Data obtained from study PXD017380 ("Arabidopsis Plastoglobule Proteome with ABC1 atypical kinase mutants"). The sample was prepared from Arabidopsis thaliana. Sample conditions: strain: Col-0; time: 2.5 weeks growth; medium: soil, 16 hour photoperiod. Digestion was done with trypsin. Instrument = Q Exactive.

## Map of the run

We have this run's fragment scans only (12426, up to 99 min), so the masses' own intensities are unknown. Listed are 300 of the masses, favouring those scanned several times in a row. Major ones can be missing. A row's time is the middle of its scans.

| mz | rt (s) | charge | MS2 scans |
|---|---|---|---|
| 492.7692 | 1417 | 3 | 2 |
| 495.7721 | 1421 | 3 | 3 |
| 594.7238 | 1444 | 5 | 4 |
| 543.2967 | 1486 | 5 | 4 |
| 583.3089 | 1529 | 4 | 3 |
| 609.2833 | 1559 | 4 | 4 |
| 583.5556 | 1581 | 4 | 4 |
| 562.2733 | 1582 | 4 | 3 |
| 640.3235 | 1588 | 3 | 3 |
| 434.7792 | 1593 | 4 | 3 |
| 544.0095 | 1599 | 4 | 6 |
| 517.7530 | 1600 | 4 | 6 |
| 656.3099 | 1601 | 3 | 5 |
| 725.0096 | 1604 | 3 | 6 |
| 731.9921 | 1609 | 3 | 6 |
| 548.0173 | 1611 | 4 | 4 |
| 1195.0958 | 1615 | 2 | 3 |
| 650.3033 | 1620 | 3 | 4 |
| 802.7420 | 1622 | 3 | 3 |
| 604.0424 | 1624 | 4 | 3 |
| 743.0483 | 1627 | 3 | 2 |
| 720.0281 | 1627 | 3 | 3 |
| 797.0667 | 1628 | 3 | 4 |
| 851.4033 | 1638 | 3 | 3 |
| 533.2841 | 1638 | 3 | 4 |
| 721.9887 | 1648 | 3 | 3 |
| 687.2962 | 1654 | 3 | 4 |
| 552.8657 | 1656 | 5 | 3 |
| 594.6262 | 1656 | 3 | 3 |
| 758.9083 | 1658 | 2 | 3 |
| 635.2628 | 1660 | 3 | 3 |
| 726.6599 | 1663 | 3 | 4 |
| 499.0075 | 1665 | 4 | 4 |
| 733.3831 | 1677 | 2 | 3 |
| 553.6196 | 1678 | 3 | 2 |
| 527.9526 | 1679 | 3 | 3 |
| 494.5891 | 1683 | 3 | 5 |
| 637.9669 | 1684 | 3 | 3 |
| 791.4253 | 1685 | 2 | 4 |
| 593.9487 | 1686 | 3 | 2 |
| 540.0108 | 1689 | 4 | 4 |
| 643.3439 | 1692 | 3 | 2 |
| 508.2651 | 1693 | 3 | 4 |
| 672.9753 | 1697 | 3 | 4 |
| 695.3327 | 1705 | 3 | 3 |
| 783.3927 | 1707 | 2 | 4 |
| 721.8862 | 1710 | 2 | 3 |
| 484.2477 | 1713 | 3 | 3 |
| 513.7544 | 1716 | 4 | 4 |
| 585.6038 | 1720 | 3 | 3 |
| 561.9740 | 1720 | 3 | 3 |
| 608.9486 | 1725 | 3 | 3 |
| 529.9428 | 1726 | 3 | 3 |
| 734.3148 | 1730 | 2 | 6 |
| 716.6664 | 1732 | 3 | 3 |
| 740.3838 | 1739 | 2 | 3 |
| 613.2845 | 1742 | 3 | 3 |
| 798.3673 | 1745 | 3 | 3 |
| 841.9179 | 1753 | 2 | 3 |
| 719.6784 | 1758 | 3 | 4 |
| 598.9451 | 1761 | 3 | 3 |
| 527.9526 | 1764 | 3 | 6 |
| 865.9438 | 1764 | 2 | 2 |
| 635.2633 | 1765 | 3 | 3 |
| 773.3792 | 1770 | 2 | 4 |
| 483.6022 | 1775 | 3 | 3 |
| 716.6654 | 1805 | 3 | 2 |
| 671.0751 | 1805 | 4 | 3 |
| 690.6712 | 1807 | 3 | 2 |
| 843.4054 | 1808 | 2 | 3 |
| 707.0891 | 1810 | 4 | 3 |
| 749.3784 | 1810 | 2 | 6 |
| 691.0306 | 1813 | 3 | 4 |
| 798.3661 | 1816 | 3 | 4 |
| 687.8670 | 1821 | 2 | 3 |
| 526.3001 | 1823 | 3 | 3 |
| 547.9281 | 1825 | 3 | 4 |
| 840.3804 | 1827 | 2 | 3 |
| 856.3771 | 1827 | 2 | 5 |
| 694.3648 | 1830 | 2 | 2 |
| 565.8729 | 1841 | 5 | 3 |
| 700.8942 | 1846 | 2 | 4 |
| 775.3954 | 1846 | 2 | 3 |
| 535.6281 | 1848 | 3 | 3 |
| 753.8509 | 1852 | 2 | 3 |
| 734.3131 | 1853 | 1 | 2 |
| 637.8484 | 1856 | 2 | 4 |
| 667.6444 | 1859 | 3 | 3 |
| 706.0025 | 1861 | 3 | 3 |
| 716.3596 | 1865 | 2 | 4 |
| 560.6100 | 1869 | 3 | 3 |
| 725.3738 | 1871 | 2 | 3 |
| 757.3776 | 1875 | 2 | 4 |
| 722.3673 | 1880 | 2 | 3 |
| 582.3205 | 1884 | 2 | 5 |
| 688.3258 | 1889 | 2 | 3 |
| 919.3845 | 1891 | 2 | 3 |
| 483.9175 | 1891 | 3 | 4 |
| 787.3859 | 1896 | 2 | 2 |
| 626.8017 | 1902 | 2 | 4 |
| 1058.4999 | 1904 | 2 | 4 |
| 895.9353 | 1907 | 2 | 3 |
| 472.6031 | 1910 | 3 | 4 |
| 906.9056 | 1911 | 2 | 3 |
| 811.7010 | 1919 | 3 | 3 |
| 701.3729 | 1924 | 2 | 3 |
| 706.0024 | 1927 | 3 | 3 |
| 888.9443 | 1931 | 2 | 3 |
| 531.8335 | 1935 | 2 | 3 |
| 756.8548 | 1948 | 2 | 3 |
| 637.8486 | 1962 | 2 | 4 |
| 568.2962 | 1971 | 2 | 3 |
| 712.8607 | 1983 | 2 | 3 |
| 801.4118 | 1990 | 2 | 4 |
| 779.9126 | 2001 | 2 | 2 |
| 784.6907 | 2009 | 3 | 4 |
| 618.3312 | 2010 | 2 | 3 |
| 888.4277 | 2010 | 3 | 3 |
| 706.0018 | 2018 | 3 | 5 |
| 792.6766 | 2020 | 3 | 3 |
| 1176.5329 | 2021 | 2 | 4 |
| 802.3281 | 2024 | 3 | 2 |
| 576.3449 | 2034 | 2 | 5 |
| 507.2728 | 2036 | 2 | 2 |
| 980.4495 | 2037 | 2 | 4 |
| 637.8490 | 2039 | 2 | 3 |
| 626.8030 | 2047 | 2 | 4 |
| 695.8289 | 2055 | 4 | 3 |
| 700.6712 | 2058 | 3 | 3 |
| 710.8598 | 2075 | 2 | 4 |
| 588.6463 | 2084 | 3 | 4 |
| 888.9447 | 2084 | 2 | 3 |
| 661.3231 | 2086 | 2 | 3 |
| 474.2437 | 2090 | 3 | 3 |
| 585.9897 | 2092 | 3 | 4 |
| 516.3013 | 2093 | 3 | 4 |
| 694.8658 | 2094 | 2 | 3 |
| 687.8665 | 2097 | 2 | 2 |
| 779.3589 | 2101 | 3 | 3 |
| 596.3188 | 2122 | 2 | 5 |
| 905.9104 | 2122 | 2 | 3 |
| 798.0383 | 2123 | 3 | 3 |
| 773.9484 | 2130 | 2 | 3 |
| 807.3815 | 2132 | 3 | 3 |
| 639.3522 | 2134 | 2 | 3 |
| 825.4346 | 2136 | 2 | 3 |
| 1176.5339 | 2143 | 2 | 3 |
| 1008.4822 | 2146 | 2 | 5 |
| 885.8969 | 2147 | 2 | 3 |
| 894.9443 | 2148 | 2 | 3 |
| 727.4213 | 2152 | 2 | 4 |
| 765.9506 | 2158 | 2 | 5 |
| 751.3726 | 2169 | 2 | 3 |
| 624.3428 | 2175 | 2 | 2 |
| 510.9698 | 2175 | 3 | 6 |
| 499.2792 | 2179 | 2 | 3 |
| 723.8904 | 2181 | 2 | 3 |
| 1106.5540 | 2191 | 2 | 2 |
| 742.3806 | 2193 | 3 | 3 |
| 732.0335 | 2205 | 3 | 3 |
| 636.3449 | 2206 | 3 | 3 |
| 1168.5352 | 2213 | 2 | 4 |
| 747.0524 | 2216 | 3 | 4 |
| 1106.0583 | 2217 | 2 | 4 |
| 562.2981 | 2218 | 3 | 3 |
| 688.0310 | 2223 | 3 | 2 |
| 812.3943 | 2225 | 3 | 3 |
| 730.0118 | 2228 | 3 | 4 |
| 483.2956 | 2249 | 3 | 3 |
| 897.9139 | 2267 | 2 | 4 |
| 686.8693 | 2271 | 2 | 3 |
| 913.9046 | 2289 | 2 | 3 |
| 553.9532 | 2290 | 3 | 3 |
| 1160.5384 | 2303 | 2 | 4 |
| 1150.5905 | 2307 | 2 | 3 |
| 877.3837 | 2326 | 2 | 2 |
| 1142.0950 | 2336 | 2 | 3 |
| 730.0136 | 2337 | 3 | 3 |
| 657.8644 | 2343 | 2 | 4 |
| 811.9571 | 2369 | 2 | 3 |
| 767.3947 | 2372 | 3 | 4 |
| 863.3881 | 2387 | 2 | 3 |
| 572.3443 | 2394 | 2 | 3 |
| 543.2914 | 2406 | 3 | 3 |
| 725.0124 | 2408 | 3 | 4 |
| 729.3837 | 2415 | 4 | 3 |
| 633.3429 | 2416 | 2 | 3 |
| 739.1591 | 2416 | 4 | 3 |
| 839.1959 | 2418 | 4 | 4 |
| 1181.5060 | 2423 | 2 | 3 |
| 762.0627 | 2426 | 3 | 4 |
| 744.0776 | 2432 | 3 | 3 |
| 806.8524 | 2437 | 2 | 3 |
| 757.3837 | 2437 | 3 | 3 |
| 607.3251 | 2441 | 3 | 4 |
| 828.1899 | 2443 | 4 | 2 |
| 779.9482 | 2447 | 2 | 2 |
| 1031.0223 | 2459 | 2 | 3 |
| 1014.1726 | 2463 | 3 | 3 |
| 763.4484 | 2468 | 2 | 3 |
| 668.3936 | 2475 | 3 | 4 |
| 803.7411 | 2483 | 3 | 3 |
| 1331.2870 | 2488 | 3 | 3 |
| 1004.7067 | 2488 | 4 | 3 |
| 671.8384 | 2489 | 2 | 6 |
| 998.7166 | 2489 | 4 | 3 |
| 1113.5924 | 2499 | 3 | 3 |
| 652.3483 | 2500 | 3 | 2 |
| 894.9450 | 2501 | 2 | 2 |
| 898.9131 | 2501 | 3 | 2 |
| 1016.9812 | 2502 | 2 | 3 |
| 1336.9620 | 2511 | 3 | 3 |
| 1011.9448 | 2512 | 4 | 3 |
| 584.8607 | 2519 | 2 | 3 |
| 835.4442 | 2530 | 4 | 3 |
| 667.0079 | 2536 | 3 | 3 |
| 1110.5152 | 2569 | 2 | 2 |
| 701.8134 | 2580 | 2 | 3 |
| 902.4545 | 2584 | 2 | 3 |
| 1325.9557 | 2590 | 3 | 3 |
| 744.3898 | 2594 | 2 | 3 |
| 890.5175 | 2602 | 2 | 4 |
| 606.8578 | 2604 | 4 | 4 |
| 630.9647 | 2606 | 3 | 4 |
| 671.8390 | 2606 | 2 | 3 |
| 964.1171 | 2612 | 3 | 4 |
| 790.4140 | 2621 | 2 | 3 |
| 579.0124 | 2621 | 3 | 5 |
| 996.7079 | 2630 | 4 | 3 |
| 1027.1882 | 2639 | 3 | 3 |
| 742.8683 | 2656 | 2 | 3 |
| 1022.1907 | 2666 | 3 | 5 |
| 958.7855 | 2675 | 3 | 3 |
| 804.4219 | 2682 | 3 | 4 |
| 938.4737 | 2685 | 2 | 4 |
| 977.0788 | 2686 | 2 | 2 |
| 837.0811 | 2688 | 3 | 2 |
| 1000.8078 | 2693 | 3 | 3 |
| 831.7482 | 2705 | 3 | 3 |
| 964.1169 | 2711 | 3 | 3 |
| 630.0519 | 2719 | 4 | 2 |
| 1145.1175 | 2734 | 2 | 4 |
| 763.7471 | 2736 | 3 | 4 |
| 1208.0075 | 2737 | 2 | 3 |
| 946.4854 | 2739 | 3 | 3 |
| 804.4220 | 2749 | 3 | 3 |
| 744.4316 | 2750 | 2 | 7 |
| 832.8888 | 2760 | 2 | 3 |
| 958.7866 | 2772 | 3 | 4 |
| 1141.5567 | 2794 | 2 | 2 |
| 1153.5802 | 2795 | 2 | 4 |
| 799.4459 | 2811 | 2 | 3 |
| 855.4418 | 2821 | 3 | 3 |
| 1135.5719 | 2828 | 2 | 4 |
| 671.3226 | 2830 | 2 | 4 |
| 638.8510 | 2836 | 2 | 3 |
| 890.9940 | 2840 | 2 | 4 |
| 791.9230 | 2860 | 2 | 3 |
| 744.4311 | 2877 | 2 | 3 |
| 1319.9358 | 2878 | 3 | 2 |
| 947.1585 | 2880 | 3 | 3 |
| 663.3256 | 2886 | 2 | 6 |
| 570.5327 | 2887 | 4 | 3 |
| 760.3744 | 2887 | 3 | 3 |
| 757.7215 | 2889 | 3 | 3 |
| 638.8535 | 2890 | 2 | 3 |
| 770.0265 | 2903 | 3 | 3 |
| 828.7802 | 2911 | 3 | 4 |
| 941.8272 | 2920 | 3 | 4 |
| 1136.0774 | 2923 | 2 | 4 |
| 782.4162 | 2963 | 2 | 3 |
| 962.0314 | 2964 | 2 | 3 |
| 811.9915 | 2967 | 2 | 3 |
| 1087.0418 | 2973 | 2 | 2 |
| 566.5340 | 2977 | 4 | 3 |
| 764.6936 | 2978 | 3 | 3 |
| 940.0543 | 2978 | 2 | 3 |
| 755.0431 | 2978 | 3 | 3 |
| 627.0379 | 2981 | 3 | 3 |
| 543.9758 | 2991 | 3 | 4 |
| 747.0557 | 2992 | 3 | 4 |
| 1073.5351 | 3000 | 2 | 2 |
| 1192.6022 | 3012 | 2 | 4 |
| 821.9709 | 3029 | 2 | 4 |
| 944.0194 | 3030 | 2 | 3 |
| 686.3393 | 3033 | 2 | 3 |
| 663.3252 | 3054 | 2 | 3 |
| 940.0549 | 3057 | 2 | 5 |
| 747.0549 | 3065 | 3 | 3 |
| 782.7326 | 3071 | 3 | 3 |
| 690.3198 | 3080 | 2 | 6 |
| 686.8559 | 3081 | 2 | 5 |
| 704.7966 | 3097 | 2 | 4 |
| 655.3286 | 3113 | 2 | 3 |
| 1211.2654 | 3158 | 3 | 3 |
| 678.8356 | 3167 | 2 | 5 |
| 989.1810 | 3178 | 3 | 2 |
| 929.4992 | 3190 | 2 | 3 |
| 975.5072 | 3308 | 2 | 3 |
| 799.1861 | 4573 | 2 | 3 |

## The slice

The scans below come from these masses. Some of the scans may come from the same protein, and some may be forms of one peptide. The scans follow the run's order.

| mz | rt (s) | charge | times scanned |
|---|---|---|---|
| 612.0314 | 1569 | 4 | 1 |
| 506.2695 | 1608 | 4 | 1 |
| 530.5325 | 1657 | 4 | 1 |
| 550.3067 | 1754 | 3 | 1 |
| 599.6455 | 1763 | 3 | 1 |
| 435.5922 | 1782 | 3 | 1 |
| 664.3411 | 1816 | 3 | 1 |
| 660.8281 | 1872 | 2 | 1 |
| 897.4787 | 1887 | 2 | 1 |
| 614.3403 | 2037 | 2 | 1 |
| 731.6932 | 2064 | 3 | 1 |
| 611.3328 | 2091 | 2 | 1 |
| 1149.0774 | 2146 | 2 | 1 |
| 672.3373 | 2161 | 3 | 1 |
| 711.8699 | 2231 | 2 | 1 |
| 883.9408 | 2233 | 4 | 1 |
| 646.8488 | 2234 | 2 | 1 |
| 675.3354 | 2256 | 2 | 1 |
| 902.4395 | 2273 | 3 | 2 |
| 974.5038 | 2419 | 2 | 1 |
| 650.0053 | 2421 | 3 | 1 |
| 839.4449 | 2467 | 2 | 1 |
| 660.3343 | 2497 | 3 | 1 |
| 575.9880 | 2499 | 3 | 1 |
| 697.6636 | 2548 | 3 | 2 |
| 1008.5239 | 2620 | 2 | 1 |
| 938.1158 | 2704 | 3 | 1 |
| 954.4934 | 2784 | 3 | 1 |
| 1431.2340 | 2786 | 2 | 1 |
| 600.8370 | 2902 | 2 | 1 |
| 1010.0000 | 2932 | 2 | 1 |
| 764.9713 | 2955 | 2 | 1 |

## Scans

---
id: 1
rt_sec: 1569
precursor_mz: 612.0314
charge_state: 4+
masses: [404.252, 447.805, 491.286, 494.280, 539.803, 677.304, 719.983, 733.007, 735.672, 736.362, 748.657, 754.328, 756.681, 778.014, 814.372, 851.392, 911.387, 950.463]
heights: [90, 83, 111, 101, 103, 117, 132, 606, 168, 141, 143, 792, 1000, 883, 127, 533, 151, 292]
Identified fragments: y4 = 404.252; y5 = 491.286; y7 = 736.362; y8 = 851.392; y9 = 950.463; y15^2+ = 814.372; y20^3+ = 754.328; y21^3+ = 778.014
Putative IDs:
#1 IANEM(+15.99)DKGM(+15.99)ETDKVDMNSISGK, probability 90%

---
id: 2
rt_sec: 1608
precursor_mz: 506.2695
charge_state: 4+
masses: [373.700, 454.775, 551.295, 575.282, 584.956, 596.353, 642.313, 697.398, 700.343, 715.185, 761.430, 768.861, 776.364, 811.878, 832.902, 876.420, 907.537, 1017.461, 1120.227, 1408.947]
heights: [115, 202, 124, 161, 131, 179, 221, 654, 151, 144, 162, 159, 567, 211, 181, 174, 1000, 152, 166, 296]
Identified fragments: y5 = 596.353; y6 = 697.398; y8 = 907.537
Putative IDs:
#1 LKDQEADSEVPITVNHVK, probability 60%

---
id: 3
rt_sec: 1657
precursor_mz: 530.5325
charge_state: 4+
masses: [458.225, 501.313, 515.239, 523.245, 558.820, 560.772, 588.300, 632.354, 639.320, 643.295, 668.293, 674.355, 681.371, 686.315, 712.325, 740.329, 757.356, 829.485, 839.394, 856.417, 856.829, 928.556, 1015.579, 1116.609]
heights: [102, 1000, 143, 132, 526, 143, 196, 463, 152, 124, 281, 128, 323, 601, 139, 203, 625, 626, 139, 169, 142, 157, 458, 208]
Identified fragments: y4 = 501.313; y7 = 829.485; y8 = 928.556; y9 = 1015.579; y10 = 1116.609; y10^2+ = 558.820; y11^2+ = 632.354; b4 = 458.225; b5 = 515.239; b7 = 686.315; b8 = 757.356; b9 = 856.417; b7-H2O = 668.293; b8-NH3 = 740.329; b9-NH3 = 839.394
Putative IDs:
#1 KEEAGNGAVFTSVTQVPEKK, probability 99%

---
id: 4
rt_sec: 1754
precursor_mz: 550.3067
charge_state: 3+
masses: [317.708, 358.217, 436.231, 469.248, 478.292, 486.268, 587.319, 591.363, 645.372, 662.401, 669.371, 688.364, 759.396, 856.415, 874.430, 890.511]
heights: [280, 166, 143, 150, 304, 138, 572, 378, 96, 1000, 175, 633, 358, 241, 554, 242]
Identified fragments: y4 = 486.268; y5 = 587.319; y6 = 688.364; y7 = 759.396; y8 = 874.430; b5 = 591.363; b6 = 662.401; b8 = 890.511; y8-H2O = 856.415; b6-NH3 = 645.372; int(HNLA) = 436.231
Putative IDs:
#1 LIHNLAIDATTQNPK, probability 99%

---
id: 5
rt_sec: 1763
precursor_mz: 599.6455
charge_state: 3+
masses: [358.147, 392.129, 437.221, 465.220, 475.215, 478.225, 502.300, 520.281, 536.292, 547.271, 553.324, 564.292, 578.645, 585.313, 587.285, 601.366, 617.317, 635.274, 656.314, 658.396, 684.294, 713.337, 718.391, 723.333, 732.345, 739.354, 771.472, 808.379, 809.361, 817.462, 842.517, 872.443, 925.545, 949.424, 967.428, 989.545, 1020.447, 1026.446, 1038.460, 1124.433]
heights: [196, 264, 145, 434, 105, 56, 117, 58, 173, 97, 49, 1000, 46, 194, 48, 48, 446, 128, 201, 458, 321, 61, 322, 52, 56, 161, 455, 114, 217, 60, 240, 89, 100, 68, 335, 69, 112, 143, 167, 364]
Identified fragments: y4 = 502.300; y5 = 601.366; y6 = 658.396; y7 = 771.472; y8 = 842.517; y9 = 989.545; y11^2+ = 617.317; b4 = 465.220; b5 = 564.292; b7 = 808.379; b9 = 1026.446; y9-CH4SO = 925.545; a5 = 536.292; int(PM(+15.99)M(+15.99)) = 392.129
Putative IDs:
#1 HNNVVPM(+15.99)M(+15.99)ALGVNQLK, probability 99%

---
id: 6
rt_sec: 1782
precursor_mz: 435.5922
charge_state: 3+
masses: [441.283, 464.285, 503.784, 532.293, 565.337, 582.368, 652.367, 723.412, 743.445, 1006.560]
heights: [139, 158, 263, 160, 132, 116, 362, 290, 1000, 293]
Identified fragments: y4 = 464.285; y5 = 565.337; y6 = 652.367; y7 = 723.412; y10 = 1006.560; y10^2+ = 503.784; b6 = 582.368
Putative IDs:
#1 IGKPSVASTGLFK, probability 90%

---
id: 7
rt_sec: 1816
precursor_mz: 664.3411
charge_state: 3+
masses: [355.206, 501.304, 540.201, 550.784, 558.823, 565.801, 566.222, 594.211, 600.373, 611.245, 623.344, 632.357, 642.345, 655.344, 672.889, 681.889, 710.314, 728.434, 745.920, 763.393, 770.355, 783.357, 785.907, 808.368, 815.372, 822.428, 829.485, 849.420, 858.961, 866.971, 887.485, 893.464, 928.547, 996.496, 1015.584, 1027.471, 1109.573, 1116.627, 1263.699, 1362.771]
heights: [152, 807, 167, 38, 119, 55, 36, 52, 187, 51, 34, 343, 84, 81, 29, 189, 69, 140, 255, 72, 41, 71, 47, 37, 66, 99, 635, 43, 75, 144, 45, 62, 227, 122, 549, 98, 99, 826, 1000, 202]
Compared with scan 3, this peptide measures about 128.10 Da lighter. Shared peaks include that scan's y4, y7, y8, y9, y10, y10^2+ and y11^2+.
Identified fragments: y4 = 501.304; y5 = 600.373; y6 = 728.434; y7 = 829.485; y8 = 928.547; y9 = 1015.584; y10 = 1116.627; y10^2+ = 558.823; y11 = 1263.699; y11^2+ = 632.357; y12 = 1362.771; y12^2+ = 681.889; y14^2+ = 745.920; y17^2+ = 866.971; y11-H2O^2+ = 623.344; y12-H2O^2+ = 672.889; b6-H2O = 540.201; b7-H2O = 611.245; b8-H2O = 710.314
Putative IDs:
#1 EEAGNGAVFTSVTQVPEKK, probability 99%

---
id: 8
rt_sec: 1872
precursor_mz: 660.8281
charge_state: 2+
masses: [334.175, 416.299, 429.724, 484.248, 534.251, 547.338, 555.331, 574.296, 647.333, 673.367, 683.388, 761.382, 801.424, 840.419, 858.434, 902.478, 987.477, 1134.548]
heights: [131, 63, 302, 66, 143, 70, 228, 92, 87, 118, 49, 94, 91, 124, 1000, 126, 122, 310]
Identified fragments: y5 = 534.251; y6 = 647.333; y7 = 761.382; y8 = 858.434; y8^2+ = 429.724; y9 = 987.477; y10 = 1134.548; b3 = 334.175; y8-H2O = 840.419
Putative IDs:
#1 SVFEPNLSENGK, probability 99%

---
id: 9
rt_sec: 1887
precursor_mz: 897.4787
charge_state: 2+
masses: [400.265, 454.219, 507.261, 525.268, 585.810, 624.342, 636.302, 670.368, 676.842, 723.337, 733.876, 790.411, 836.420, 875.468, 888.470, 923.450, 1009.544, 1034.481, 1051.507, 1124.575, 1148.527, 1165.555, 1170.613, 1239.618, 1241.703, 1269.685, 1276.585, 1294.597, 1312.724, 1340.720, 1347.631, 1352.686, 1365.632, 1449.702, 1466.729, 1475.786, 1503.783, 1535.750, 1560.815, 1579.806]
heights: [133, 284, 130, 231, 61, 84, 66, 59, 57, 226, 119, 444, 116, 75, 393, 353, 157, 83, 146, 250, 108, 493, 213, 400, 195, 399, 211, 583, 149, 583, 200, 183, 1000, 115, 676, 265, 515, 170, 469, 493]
Identified fragments: y5 = 525.268; y6 = 624.342; y9 = 1009.544; y10 = 1124.575; y12 = 1352.686; y12^2+ = 676.842; y13 = 1466.729; y13^2+ = 733.876; y14 = 1579.806; y14^2+ = 790.411; b10 = 1170.613; b10^2+ = 585.810; b11 = 1269.685; b12 = 1340.720; b13 = 1503.783; b14 = 1560.815; y5-H2O = 507.261; y8-NH3 = 836.420; y13-NH3 = 1449.702; a12 = 1312.724; a13 = 1475.786; p-H2O^2+ = 888.470
Putative IDs:
#1 TIINLDDRTQVAYGSK, probability 99%

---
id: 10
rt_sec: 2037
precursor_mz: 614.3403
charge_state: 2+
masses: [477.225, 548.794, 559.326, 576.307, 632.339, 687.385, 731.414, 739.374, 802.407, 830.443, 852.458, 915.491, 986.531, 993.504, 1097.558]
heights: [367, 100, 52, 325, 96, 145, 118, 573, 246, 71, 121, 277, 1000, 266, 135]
Identified fragments: y5 = 559.326; y6 = 687.385; y7 = 802.407; y8 = 915.491; y9 = 986.531; y10-NH3 = 1097.558; y10-H2O^2+ = 548.794
Putative IDs:
#1 IQALDQLGVDR, probability 99%

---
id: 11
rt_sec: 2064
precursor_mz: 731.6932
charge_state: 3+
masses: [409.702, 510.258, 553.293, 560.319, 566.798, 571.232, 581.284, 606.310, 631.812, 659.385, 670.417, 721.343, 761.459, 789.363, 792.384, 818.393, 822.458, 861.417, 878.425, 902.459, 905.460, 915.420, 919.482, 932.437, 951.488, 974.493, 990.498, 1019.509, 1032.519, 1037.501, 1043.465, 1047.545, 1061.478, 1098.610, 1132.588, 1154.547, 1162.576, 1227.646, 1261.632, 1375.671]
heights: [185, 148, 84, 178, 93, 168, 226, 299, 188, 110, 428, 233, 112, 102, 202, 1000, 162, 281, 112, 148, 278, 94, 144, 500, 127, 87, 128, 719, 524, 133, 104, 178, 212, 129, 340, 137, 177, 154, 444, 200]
Identified fragments: y6 = 606.310; y7 = 721.343; y8 = 818.393; y8^2+ = 409.702; y9 = 932.437; y10 = 1061.478; b5 = 581.284; b7 = 792.384; b8 = 905.460; b9 = 1019.509; b9^2+ = 510.258; b10 = 1132.588; b10^2+ = 566.798; b11 = 1261.632; b12 = 1375.671; y9-NH3 = 915.420; y10-H2O = 1043.465; y19-H2O^2+ = 1037.501; a5 = 553.293
Putative IDs:
#1 TGWVHPNINLENPDSGVDTK, probability 90%

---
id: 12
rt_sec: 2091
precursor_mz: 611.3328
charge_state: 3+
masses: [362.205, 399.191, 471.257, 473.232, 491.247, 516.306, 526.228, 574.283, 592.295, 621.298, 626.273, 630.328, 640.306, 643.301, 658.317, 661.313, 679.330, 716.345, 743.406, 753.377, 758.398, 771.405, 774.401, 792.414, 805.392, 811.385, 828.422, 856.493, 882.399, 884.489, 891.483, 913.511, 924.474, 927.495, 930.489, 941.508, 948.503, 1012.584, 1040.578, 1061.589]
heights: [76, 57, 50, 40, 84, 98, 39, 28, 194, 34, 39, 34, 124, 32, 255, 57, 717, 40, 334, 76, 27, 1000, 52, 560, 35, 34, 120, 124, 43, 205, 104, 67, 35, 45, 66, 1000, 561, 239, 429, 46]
Identified fragments: y3 = 362.205; y4 = 491.247; y5 = 592.295; y6 = 679.330; y7 = 792.414; y8 = 891.483; y9 = 948.503; y10 = 1061.589; b6 = 658.317; b7 = 771.405; b8 = 884.489; b9 = 941.508; b9^2+ = 471.257; b10 = 1040.578; y4-H2O = 473.232; y5-H2O = 574.283; y6-H2O = 661.313; y7-H2O = 774.401; y9-H2O = 930.489; b6-H2O = 640.306; b9-NH3 = 924.474; a6 = 630.328; a7 = 743.406; a8 = 856.493; a9 = 913.511; a10 = 1012.584
Putative IDs:
#1 LREDGSLIGVLSTEQSK, probability 99%

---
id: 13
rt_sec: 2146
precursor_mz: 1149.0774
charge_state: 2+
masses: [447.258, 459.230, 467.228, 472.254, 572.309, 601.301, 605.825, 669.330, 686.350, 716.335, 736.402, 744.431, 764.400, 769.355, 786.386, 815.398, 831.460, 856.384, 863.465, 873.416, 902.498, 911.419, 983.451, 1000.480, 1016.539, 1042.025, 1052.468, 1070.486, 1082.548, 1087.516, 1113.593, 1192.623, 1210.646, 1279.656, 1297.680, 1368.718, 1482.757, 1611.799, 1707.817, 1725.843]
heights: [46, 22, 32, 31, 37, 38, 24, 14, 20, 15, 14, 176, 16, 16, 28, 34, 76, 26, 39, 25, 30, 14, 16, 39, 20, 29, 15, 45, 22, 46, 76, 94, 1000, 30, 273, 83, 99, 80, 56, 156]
Identified fragments: y4 = 447.258; y7 = 744.431; y8 = 831.460; y9 = 902.498; y10 = 1016.539; y11 = 1113.593; y12 = 1210.646; y12^2+ = 605.825; y13 = 1297.680; y14 = 1368.718; y15 = 1482.757; y16 = 1611.799; y17 = 1725.843; y20^2+ = 1042.025; b4 = 459.230; b5 = 572.309; b6 = 686.350; b7 = 815.398; b9 = 1000.480; b10 = 1087.516; y12-H2O = 1192.623; y13-H2O = 1279.656; y17-H2O = 1707.817; b6-NH3 = 669.330; b8-H2O = 911.419; b9-NH3 = 983.451; b10-NH3 = 1070.486; int(PPNAS) = 467.228; int(PFLN) = 472.254; int(PFLNE) = 601.301
Putative IDs:
#1 VDPFLNENASPPNASPSIVNSK, probability 99%

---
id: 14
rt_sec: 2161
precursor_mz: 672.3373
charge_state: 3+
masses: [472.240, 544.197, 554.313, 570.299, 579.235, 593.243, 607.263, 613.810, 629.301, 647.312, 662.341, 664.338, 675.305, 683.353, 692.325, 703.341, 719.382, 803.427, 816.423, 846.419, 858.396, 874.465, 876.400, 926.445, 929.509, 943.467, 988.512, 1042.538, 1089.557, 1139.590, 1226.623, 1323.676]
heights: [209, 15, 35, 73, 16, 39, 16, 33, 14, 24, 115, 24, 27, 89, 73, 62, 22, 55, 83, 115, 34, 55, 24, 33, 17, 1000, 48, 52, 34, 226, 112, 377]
Identified fragments: y4 = 554.313; y5 = 683.353; y6 = 846.419; y7 = 943.467; y7^2+ = 472.240; y8 = 1042.538; y9 = 1139.590; y9^2+ = 570.299; y10 = 1226.623; y10^2+ = 613.810; y11 = 1323.676; y11^2+ = 662.341; b5 = 579.235; b6 = 692.325; b8 = 876.400; y7-NH3 = 926.445; b6-NH3 = 675.305; b8-H2O = 858.396; a6 = 664.338
Putative IDs:
#1 VDYSNLPSPVPYEELHR, probability 99%

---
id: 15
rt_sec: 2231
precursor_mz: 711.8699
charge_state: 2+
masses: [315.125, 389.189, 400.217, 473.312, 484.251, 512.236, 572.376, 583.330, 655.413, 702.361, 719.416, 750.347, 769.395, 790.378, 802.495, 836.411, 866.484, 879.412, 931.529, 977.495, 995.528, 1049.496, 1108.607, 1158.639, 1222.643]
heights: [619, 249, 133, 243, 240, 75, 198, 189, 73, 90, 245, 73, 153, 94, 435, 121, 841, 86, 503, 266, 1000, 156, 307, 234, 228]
Identified fragments: y4 = 473.312; y5 = 572.376; y6 = 719.416; y7 = 866.484; y8 = 995.528; y9 = 1108.607; y10 = 1222.643; b3 = 315.125; y6-CH4SO = 655.413; y8-CH4SO = 931.529; y8-H2O = 977.495
Putative IDs:
#1 AENLEFM(+15.99)VNLVK, probability 99%

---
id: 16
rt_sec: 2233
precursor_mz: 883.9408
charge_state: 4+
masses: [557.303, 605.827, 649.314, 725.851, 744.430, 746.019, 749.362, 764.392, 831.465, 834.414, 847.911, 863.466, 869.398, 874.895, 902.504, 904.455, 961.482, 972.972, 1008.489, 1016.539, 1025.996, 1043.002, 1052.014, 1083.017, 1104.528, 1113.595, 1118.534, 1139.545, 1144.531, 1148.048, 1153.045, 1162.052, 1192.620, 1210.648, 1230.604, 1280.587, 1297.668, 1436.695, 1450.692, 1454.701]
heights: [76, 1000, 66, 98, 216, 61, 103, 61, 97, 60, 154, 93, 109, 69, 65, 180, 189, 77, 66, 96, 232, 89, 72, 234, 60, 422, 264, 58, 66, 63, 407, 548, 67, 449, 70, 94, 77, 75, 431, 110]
Against scan 13, the neutral mass is about 1235.59 Da heavier. Recurring here: scan 13's y7, y8, y9, y10, y11, y12, y12^2+ and y13.
Identified fragments: y7 = 744.430; y8 = 831.465; y9 = 902.504; y10 = 1016.539; y11 = 1113.595; y11^2+ = 557.303; y12 = 1210.648; y12^2+ = 605.827; y13 = 1297.668; b7 = 869.398; b12 = 1450.692; b12^2+ = 725.851; b14^2+ = 847.911; b15^2+ = 904.455; b16^2+ = 961.482; b17^2+ = 1025.996; b18^2+ = 1083.017; b19^2+ = 1118.534; b19^3+ = 746.019; b20^2+ = 1162.052; b20-H2O^2+ = 1153.045; int(PIWHD) = 649.314
Putative IDs:
#1 GYPIWHDPNRVDPFLNENASPPNASPSIVNSK, probability 90%

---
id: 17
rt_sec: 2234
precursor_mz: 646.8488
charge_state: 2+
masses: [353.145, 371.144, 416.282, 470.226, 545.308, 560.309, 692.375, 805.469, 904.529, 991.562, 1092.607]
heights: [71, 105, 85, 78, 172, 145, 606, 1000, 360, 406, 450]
Identified fragments: y4 = 545.308; y5 = 692.375; y6 = 805.469; y7 = 904.529; y8 = 991.562; y9 = 1092.607; b5-H2O = 470.226
Putative IDs:
#1 AETSVLFEQLR, probability 99%

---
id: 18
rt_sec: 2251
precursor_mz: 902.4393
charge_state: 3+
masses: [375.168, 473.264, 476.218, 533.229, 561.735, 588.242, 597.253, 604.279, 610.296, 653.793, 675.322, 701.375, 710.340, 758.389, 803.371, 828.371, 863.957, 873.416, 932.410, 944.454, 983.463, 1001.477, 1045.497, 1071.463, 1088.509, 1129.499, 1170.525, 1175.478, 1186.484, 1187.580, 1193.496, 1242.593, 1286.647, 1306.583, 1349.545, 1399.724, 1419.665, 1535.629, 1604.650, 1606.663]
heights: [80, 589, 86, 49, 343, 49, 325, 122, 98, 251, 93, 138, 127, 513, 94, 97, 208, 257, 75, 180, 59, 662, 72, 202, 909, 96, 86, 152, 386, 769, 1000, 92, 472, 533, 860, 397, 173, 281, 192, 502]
Identified fragments: y6 = 701.375; y7 = 758.389; y8 = 873.416; y9 = 944.454; y10 = 1001.477; y11 = 1088.509; y12 = 1187.580; y13 = 1286.647; y14 = 1399.724; b3 = 375.168; b4 = 476.218; b6 = 604.279; b7 = 675.322; b8 = 803.371; b12 = 1193.496; b13 = 1306.583; b14 = 1419.665; y10-H2O = 983.463; b9-H2O = 932.410; b12-CH4SO = 1129.499; b12-H2O = 1175.478
Putative IDs:
#1 NM(+15.99)ITGAAQM(+15.99)DGAILVVSGADGPMPQTK, probability 99%

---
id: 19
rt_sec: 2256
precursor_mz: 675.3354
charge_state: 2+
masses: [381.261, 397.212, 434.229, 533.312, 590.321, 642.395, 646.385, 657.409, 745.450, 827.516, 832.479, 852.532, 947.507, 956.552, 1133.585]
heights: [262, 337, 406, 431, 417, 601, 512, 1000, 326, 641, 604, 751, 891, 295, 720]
Identified fragments: y4 = 434.229; y6 = 646.385; y7 = 745.450; y8 = 832.479; y9 = 947.507; y10 = 1133.585
Putative IDs:
#1 TDWDSVIVSEAK, probability 99%

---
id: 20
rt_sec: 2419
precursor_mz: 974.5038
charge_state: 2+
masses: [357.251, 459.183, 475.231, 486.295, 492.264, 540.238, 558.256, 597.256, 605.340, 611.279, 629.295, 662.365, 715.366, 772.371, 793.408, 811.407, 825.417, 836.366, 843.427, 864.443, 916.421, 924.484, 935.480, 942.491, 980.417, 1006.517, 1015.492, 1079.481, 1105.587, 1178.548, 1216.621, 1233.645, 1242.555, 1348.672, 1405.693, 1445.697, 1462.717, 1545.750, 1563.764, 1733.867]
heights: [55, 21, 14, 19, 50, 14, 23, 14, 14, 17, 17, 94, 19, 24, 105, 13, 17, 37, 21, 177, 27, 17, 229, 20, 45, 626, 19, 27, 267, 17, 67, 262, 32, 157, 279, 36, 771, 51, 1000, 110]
Identified fragments: y5 = 605.340; y6 = 662.365; y7 = 793.408; y8 = 864.443; y9 = 935.480; y10 = 1006.517; y11 = 1105.587; y12 = 1233.645; y13 = 1348.672; y14 = 1405.693; y15 = 1462.717; y16 = 1563.764; y18 = 1733.867; b5 = 486.295; b8 = 715.366; b9 = 843.427; b10 = 942.491; y4-NH3 = 475.231; y12-NH3 = 1216.621; y15-NH3 = 1445.697; y16-H2O = 1545.750; b9-H2O = 825.417; b10-H2O = 924.484
Putative IDs:
#1 LTGITGGDQVAAAMGIYGPR, probability 99%

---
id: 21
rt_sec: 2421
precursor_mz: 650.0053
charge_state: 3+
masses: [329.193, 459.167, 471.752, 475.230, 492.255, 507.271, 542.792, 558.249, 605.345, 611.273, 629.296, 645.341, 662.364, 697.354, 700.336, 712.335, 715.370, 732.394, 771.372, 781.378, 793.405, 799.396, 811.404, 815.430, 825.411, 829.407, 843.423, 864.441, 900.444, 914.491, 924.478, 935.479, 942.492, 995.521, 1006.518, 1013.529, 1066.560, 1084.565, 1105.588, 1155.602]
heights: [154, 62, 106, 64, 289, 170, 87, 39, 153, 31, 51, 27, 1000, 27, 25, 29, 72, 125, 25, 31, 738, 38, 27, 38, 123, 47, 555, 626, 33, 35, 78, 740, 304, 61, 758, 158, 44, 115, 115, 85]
The same neutral mass as scan 20, at another charge and at about the same time. The peaks in common include that scan's b10, y5, y6, y7, y8, y9, y10 and y11.
Identified fragments: y3 = 329.193; y4 = 492.255; y5 = 605.345; y6 = 662.364; y7 = 793.405; y8 = 864.441; y9 = 935.479; y10 = 1006.518; y11 = 1105.588; b8 = 715.370; b9 = 843.423; b10 = 942.492; b11 = 1013.529; b12 = 1084.565; b13 = 1155.602; y4-NH3 = 475.230; y6-NH3 = 645.341; b8-H2O = 697.354; b9-H2O = 825.411; b10-H2O = 924.478; b11-H2O = 995.521; b12-H2O = 1066.560; a9 = 815.430; a10 = 914.491
Putative IDs:
#1 LTGITGGDQVAAAMGIYGPR, probability 99%

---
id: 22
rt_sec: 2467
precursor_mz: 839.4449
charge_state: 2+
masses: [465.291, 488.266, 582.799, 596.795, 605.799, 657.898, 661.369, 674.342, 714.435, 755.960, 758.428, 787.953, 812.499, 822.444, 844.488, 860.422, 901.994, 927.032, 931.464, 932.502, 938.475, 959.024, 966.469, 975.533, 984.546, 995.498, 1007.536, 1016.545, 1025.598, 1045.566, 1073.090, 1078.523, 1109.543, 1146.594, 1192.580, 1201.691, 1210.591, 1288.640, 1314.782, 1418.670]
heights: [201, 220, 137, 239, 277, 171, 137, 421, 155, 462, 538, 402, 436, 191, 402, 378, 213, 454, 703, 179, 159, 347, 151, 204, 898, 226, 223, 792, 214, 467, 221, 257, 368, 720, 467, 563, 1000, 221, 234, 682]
Identified fragments: none made
Putative IDs: no reliable match

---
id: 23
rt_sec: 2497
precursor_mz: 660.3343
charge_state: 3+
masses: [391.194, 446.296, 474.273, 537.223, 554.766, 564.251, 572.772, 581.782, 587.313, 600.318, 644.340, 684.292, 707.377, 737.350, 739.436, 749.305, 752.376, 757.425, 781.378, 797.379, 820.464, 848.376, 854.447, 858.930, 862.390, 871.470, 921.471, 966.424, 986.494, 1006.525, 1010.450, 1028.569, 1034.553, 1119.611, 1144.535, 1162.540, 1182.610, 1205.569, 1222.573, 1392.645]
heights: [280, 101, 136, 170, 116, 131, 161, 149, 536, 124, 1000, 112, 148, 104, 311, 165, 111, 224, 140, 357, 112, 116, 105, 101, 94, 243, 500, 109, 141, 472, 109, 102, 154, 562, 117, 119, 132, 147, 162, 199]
Identified fragments: y3 = 391.194; y5 = 587.313; y6 = 644.340; y7 = 757.425; y8 = 871.470; y9 = 986.494; y11 = 1182.610; y13 = 1392.645; b4 = 474.273; b7 = 797.379; b11 = 1222.573; y8-NH3 = 854.447
Putative IDs:
#1 IFNVLGEPVDNLGPVDTR with an aluminium ion in place of three protons (+23.958 Da) (unlocalised), probability 90%

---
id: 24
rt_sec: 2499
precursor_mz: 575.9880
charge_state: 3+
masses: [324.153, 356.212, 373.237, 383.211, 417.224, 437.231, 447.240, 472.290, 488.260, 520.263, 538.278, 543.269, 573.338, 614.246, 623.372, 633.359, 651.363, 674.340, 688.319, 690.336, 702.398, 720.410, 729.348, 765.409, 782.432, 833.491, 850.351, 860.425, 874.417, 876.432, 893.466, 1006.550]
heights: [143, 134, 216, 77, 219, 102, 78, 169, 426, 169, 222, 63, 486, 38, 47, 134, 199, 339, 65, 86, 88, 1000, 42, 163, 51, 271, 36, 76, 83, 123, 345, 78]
Identified fragments: y4 = 472.290; y5 = 573.338; y6 = 720.410; y7 = 833.491; b3 = 437.231; b4 = 538.278; b5 = 651.363; b6 = 765.409; b6^2+ = 383.211; b7 = 893.466; b7^2+ = 447.240; b8 = 1006.550; y6-H2O = 702.398; b4-H2O = 520.263; b5-H2O = 633.359; b7-NH3 = 876.432; a5 = 623.372
Putative IDs:
#1 HWITINQLFTVPTR, probability 99%

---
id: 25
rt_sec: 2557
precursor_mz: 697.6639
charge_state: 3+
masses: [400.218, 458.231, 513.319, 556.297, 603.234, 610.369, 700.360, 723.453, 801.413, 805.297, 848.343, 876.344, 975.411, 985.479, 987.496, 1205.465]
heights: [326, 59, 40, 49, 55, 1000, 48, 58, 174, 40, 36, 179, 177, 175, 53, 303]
Identified fragments: y4 = 513.319; y5 = 610.369; y6 = 723.453; b6 = 805.297; b7 = 876.344; b8 = 975.411; b10 = 1205.465; a7 = 848.343
Putative IDs:
#1 IYELM(+15.99)DAVDDYIPIPQR plus an aluminium ion in place of three protons (+23.958 Da), site not determined, probability 40%

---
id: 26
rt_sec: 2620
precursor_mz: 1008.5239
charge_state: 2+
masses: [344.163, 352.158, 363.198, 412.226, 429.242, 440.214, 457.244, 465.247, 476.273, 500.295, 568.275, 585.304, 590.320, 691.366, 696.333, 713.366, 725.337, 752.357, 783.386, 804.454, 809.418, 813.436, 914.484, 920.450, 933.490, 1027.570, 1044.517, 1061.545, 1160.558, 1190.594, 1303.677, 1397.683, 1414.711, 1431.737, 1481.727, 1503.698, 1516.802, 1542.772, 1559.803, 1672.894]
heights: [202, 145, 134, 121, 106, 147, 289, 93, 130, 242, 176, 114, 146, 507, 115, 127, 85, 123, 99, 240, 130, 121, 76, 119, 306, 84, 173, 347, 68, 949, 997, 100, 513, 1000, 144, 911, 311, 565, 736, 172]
Identified fragments: y4 = 476.273; y5 = 590.320; y6 = 691.366; y7 = 804.454; y8 = 933.490; y9 = 1061.545; y10 = 1190.594; y11 = 1303.677; y12 = 1431.737; y13 = 1559.803; y14 = 1672.894; b4 = 344.163; b5 = 457.244; b6 = 585.304; b7 = 713.366; y9-NH3 = 1044.517; y12-NH3 = 1414.711; y13-NH3 = 1542.772; b5-NH3 = 440.214; b6-NH3 = 568.275; b7-NH3 = 696.333; b8-NH3 = 809.418
Putative IDs:
#1 ASANLQQLEQEITNLESK, probability 99%

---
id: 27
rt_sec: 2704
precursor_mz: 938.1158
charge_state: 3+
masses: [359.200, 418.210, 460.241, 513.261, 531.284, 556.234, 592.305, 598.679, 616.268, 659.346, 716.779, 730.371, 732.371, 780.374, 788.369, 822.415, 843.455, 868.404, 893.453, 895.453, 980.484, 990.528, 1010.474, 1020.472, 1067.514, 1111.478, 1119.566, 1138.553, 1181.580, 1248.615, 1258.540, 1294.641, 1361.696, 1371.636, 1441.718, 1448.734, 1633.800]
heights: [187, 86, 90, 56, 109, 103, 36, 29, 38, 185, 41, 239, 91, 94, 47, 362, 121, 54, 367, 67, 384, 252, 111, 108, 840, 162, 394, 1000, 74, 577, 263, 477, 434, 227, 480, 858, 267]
Identified fragments: y4 = 418.210; y5 = 531.284; y6 = 659.346; y7 = 822.415; y8 = 893.453; y9 = 980.484; y10 = 1067.514; y11 = 1138.553; y13 = 1294.641; y14 = 1441.718; b6 = 780.374; b9 = 1111.478; b9^2+ = 556.234; b10 = 1258.540; b11 = 1371.636; b13^2+ = 788.369; b5-NH3 = 616.268
Putative IDs:
#1 FNKQDFESDFIFGVASSAYQIEGGR, probability 99%

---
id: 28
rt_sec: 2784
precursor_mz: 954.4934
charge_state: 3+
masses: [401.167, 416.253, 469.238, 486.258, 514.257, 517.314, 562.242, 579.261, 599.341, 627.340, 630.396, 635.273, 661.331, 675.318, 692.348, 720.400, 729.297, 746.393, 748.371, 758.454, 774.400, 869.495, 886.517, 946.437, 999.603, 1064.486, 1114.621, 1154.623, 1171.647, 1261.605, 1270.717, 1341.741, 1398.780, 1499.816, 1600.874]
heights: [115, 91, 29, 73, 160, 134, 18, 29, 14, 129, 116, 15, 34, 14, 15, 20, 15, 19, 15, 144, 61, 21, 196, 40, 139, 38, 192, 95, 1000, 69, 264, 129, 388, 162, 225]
Identified fragments: y4 = 416.253; y5 = 517.314; y6 = 630.396; y7 = 758.454; y8 = 886.517; y9 = 999.603; y10 = 1114.621; y11 = 1171.647; y12 = 1270.717; y13 = 1341.741; y14 = 1398.780; y15 = 1499.816; y16 = 1600.874; b4 = 401.167; b5 = 514.257; b6 = 627.340; b7 = 774.400; b9 = 946.437; b12 = 1261.605; y8-NH3 = 869.495; y11-NH3 = 1154.623; a5 = 486.258; a6 = 599.341
Putative IDs:
#1 AAEEIIFGDSEVTTGAVGDLQQITGLAR, probability 99%

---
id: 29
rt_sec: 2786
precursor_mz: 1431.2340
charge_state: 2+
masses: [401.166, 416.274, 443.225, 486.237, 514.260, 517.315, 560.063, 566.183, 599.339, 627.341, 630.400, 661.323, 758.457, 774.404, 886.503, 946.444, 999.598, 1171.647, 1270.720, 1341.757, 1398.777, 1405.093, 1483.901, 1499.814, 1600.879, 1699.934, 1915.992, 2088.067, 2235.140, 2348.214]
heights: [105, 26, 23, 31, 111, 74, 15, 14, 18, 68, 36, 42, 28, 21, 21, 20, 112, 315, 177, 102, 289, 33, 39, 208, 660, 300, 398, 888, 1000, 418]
The same neutral mass as scan 28, in a different charge state and at about the same time. The peaks in common include that scan's y8, y9, y11, y12, y13, y14, y15 and y16.
Identified fragments: y5 = 517.315; y6 = 630.400; y7 = 758.457; y8 = 886.503; y9 = 999.598; y11 = 1171.647; y12 = 1270.720; y13 = 1341.757; y14 = 1398.777; y15 = 1499.814; y16 = 1600.879; y17 = 1699.934; y19 = 1915.992; y21 = 2088.067; y22 = 2235.140; y23 = 2348.214; b4 = 401.166; b5 = 514.260; b6 = 627.341; b7 = 774.404; b9 = 946.444; a6 = 599.339
Putative IDs:
#1 AAEEIIFGDSEVTTGAVGDLQQITGLAR, probability 99%

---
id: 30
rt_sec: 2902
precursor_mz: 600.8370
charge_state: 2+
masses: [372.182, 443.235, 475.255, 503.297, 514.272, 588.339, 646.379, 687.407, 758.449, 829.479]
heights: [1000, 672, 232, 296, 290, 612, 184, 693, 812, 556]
Identified fragments: y4 = 475.255; y5 = 588.339; y6 = 687.407; y7 = 758.449; y8 = 829.479; b4 = 443.235; b5 = 514.272
Putative IDs:
#1 (-17.03)-QFLAAVLNVDK, probability 99%

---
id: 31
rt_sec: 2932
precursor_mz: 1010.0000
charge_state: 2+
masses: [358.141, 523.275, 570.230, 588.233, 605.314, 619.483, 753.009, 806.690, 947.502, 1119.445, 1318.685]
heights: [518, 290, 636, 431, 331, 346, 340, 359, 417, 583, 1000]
Identified fragments: y5 = 605.314; y12 = 1318.685; b3 = 358.141; b5 = 588.233; b5-H2O = 570.230
Putative IDs:
#1 (-17.03)-QVM(+15.99)ETLTGDVVELTEDIK, probability 60%

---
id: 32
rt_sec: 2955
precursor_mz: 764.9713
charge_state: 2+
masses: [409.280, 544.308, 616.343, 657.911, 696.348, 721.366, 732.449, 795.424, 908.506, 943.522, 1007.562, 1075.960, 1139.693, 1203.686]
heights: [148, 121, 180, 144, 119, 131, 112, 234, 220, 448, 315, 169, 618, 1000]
Identified fragments: y5 = 696.348; y6 = 795.424; y7 = 908.506; y8 = 1007.562; y10 = 1203.686; y10-CH4SO = 1139.693; int(LVPV) = 409.280
Putative IDs:
#1 LLVPVVLVM(+15.99)IFNR, probability 90%

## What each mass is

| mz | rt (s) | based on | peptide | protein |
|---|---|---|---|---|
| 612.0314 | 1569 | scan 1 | IANEM(+15.99)DKGM(+15.99)ETDKVDMNSISGK | At3g28290 |
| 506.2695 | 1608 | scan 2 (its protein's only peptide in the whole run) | LKDQEADSEVPITVNHVK (uncertain) | CYP706A6 (A0A178V0L4), if the peptide is right (rests on one peptide) |
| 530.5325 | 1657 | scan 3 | KEEAGNGAVFTSVTQVPEKK | PTAC5 |
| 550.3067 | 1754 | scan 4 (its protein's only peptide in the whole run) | LIHNLAIDATTQNPK | SVR1 (rests on one peptide) |
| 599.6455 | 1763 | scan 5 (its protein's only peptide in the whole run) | HNNVVPM(+15.99)M(+15.99)ALGVNQLK | PDK (rests on one peptide) |
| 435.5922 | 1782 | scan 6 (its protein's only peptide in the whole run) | IGKPSVASTGLFK | RER1 (rests on one peptide) |
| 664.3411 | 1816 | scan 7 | EEAGNGAVFTSVTQVPEKK | PTAC5 |
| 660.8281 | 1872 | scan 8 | SVFEPNLSENGK | CEQORH |
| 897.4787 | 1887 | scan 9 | TIINLDDRTQVAYGSK | At3g55800 |
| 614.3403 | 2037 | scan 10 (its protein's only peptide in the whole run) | IQALDQLGVDR | ABC1K8 (rests on one peptide) |
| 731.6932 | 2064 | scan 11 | TGWVHPNINLENPDSGVDTK | KAS2 |
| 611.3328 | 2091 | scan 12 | LREDGSLIGVLSTEQSK | CARA |
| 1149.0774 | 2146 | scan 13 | VDPFLNENASPPNASPSIVNSK | HPR |
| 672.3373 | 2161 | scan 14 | VDYSNLPSPVPYEELHR | TOM40-1 |
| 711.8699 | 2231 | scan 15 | AENLEFM(+15.99)VNLVK | CEQORH |
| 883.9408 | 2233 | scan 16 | GYPIWHDPNRVDPFLNENASPPNASPSIVNSK | HPR |
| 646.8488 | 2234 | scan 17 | AETSVLFEQLR | AGT2 |
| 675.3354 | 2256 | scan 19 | TDWDSVIVSEAK | LIL3.2 |
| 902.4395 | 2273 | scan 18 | NM(+15.99)ITGAAQM(+15.99)DGAILVVSGADGPMPQTK | TUFA |
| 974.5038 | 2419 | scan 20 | LTGITGGDQVAAAMGIYGPR | At3g55800 |
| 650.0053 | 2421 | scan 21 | LTGITGGDQVAAAMGIYGPR | At3g55800 |
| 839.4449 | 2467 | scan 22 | unassigned | - |
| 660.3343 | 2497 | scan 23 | IFNVLGEPVDNLGPVDTR, carrying an aluminium ion in place of three protons (+23.958 Da) at an undetermined site | atpB |
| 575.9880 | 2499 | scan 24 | HWITINQLFTVPTR | TGG2 |
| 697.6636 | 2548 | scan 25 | IYELM(+15.99)DAVDDYIPIPQR with an aluminium ion in place of three protons (+23.958 Da); the site is not settled (only a guess) | TUFA, if the peptide is right |
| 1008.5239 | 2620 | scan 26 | ASANLQQLEQEITNLESK | PRFB1 |
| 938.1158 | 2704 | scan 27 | FNKQDFESDFIFGVASSAYQIEGGR | TGG2 |
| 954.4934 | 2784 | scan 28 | AAEEIIFGDSEVTTGAVGDLQQITGLAR | FTSH2 |
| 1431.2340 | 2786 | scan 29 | AAEEIIFGDSEVTTGAVGDLQQITGLAR | FTSH2 |
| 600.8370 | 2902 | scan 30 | (-17.03)-QFLAAVLNVDK | SSL10 |
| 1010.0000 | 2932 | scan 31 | (-17.03)-QVM(+15.99)ETLTGDVVELTEDIK (uncertain) | At3g28290, if the peptide is right |
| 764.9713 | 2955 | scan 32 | LLVPVVLVM(+15.99)IFNR | CGL160 |

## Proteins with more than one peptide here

- Scans 3 and 7: 2 peptides of Protein disulfide isomerase pTAC5, chloroplastic (PTAC5, A1A6M1). These scans cover residues 260-279 of its 387 residues.
- Scans 8 and 15: 2 peptides of Chloroplast envelope quinone oxidoreductase homolog (CEQORH, Q9SV68). These scans cover residues 235-246 and 281-292 of its 329 residues.
- Scans 9, 20 and 21: 2 peptides of Sedoheptulose-1,7-bisphosphatase, chloroplastic (At3g55800, P46283). These scans cover residues 203-222 and 353-368 of its 393 residues.
- Scans 13 and 16: 2 peptides of Glycerate dehydrogenase HPR, peroxisomal (HPR, Q9C9W5). These scans cover residues 346-377 of its 386 residues.
- Scans 24 and 27: 2 peptides of Myrosinase 2 (TGG2, Q9C5C2). These scans cover residues 50-74 and 211-224 of its 547 residues.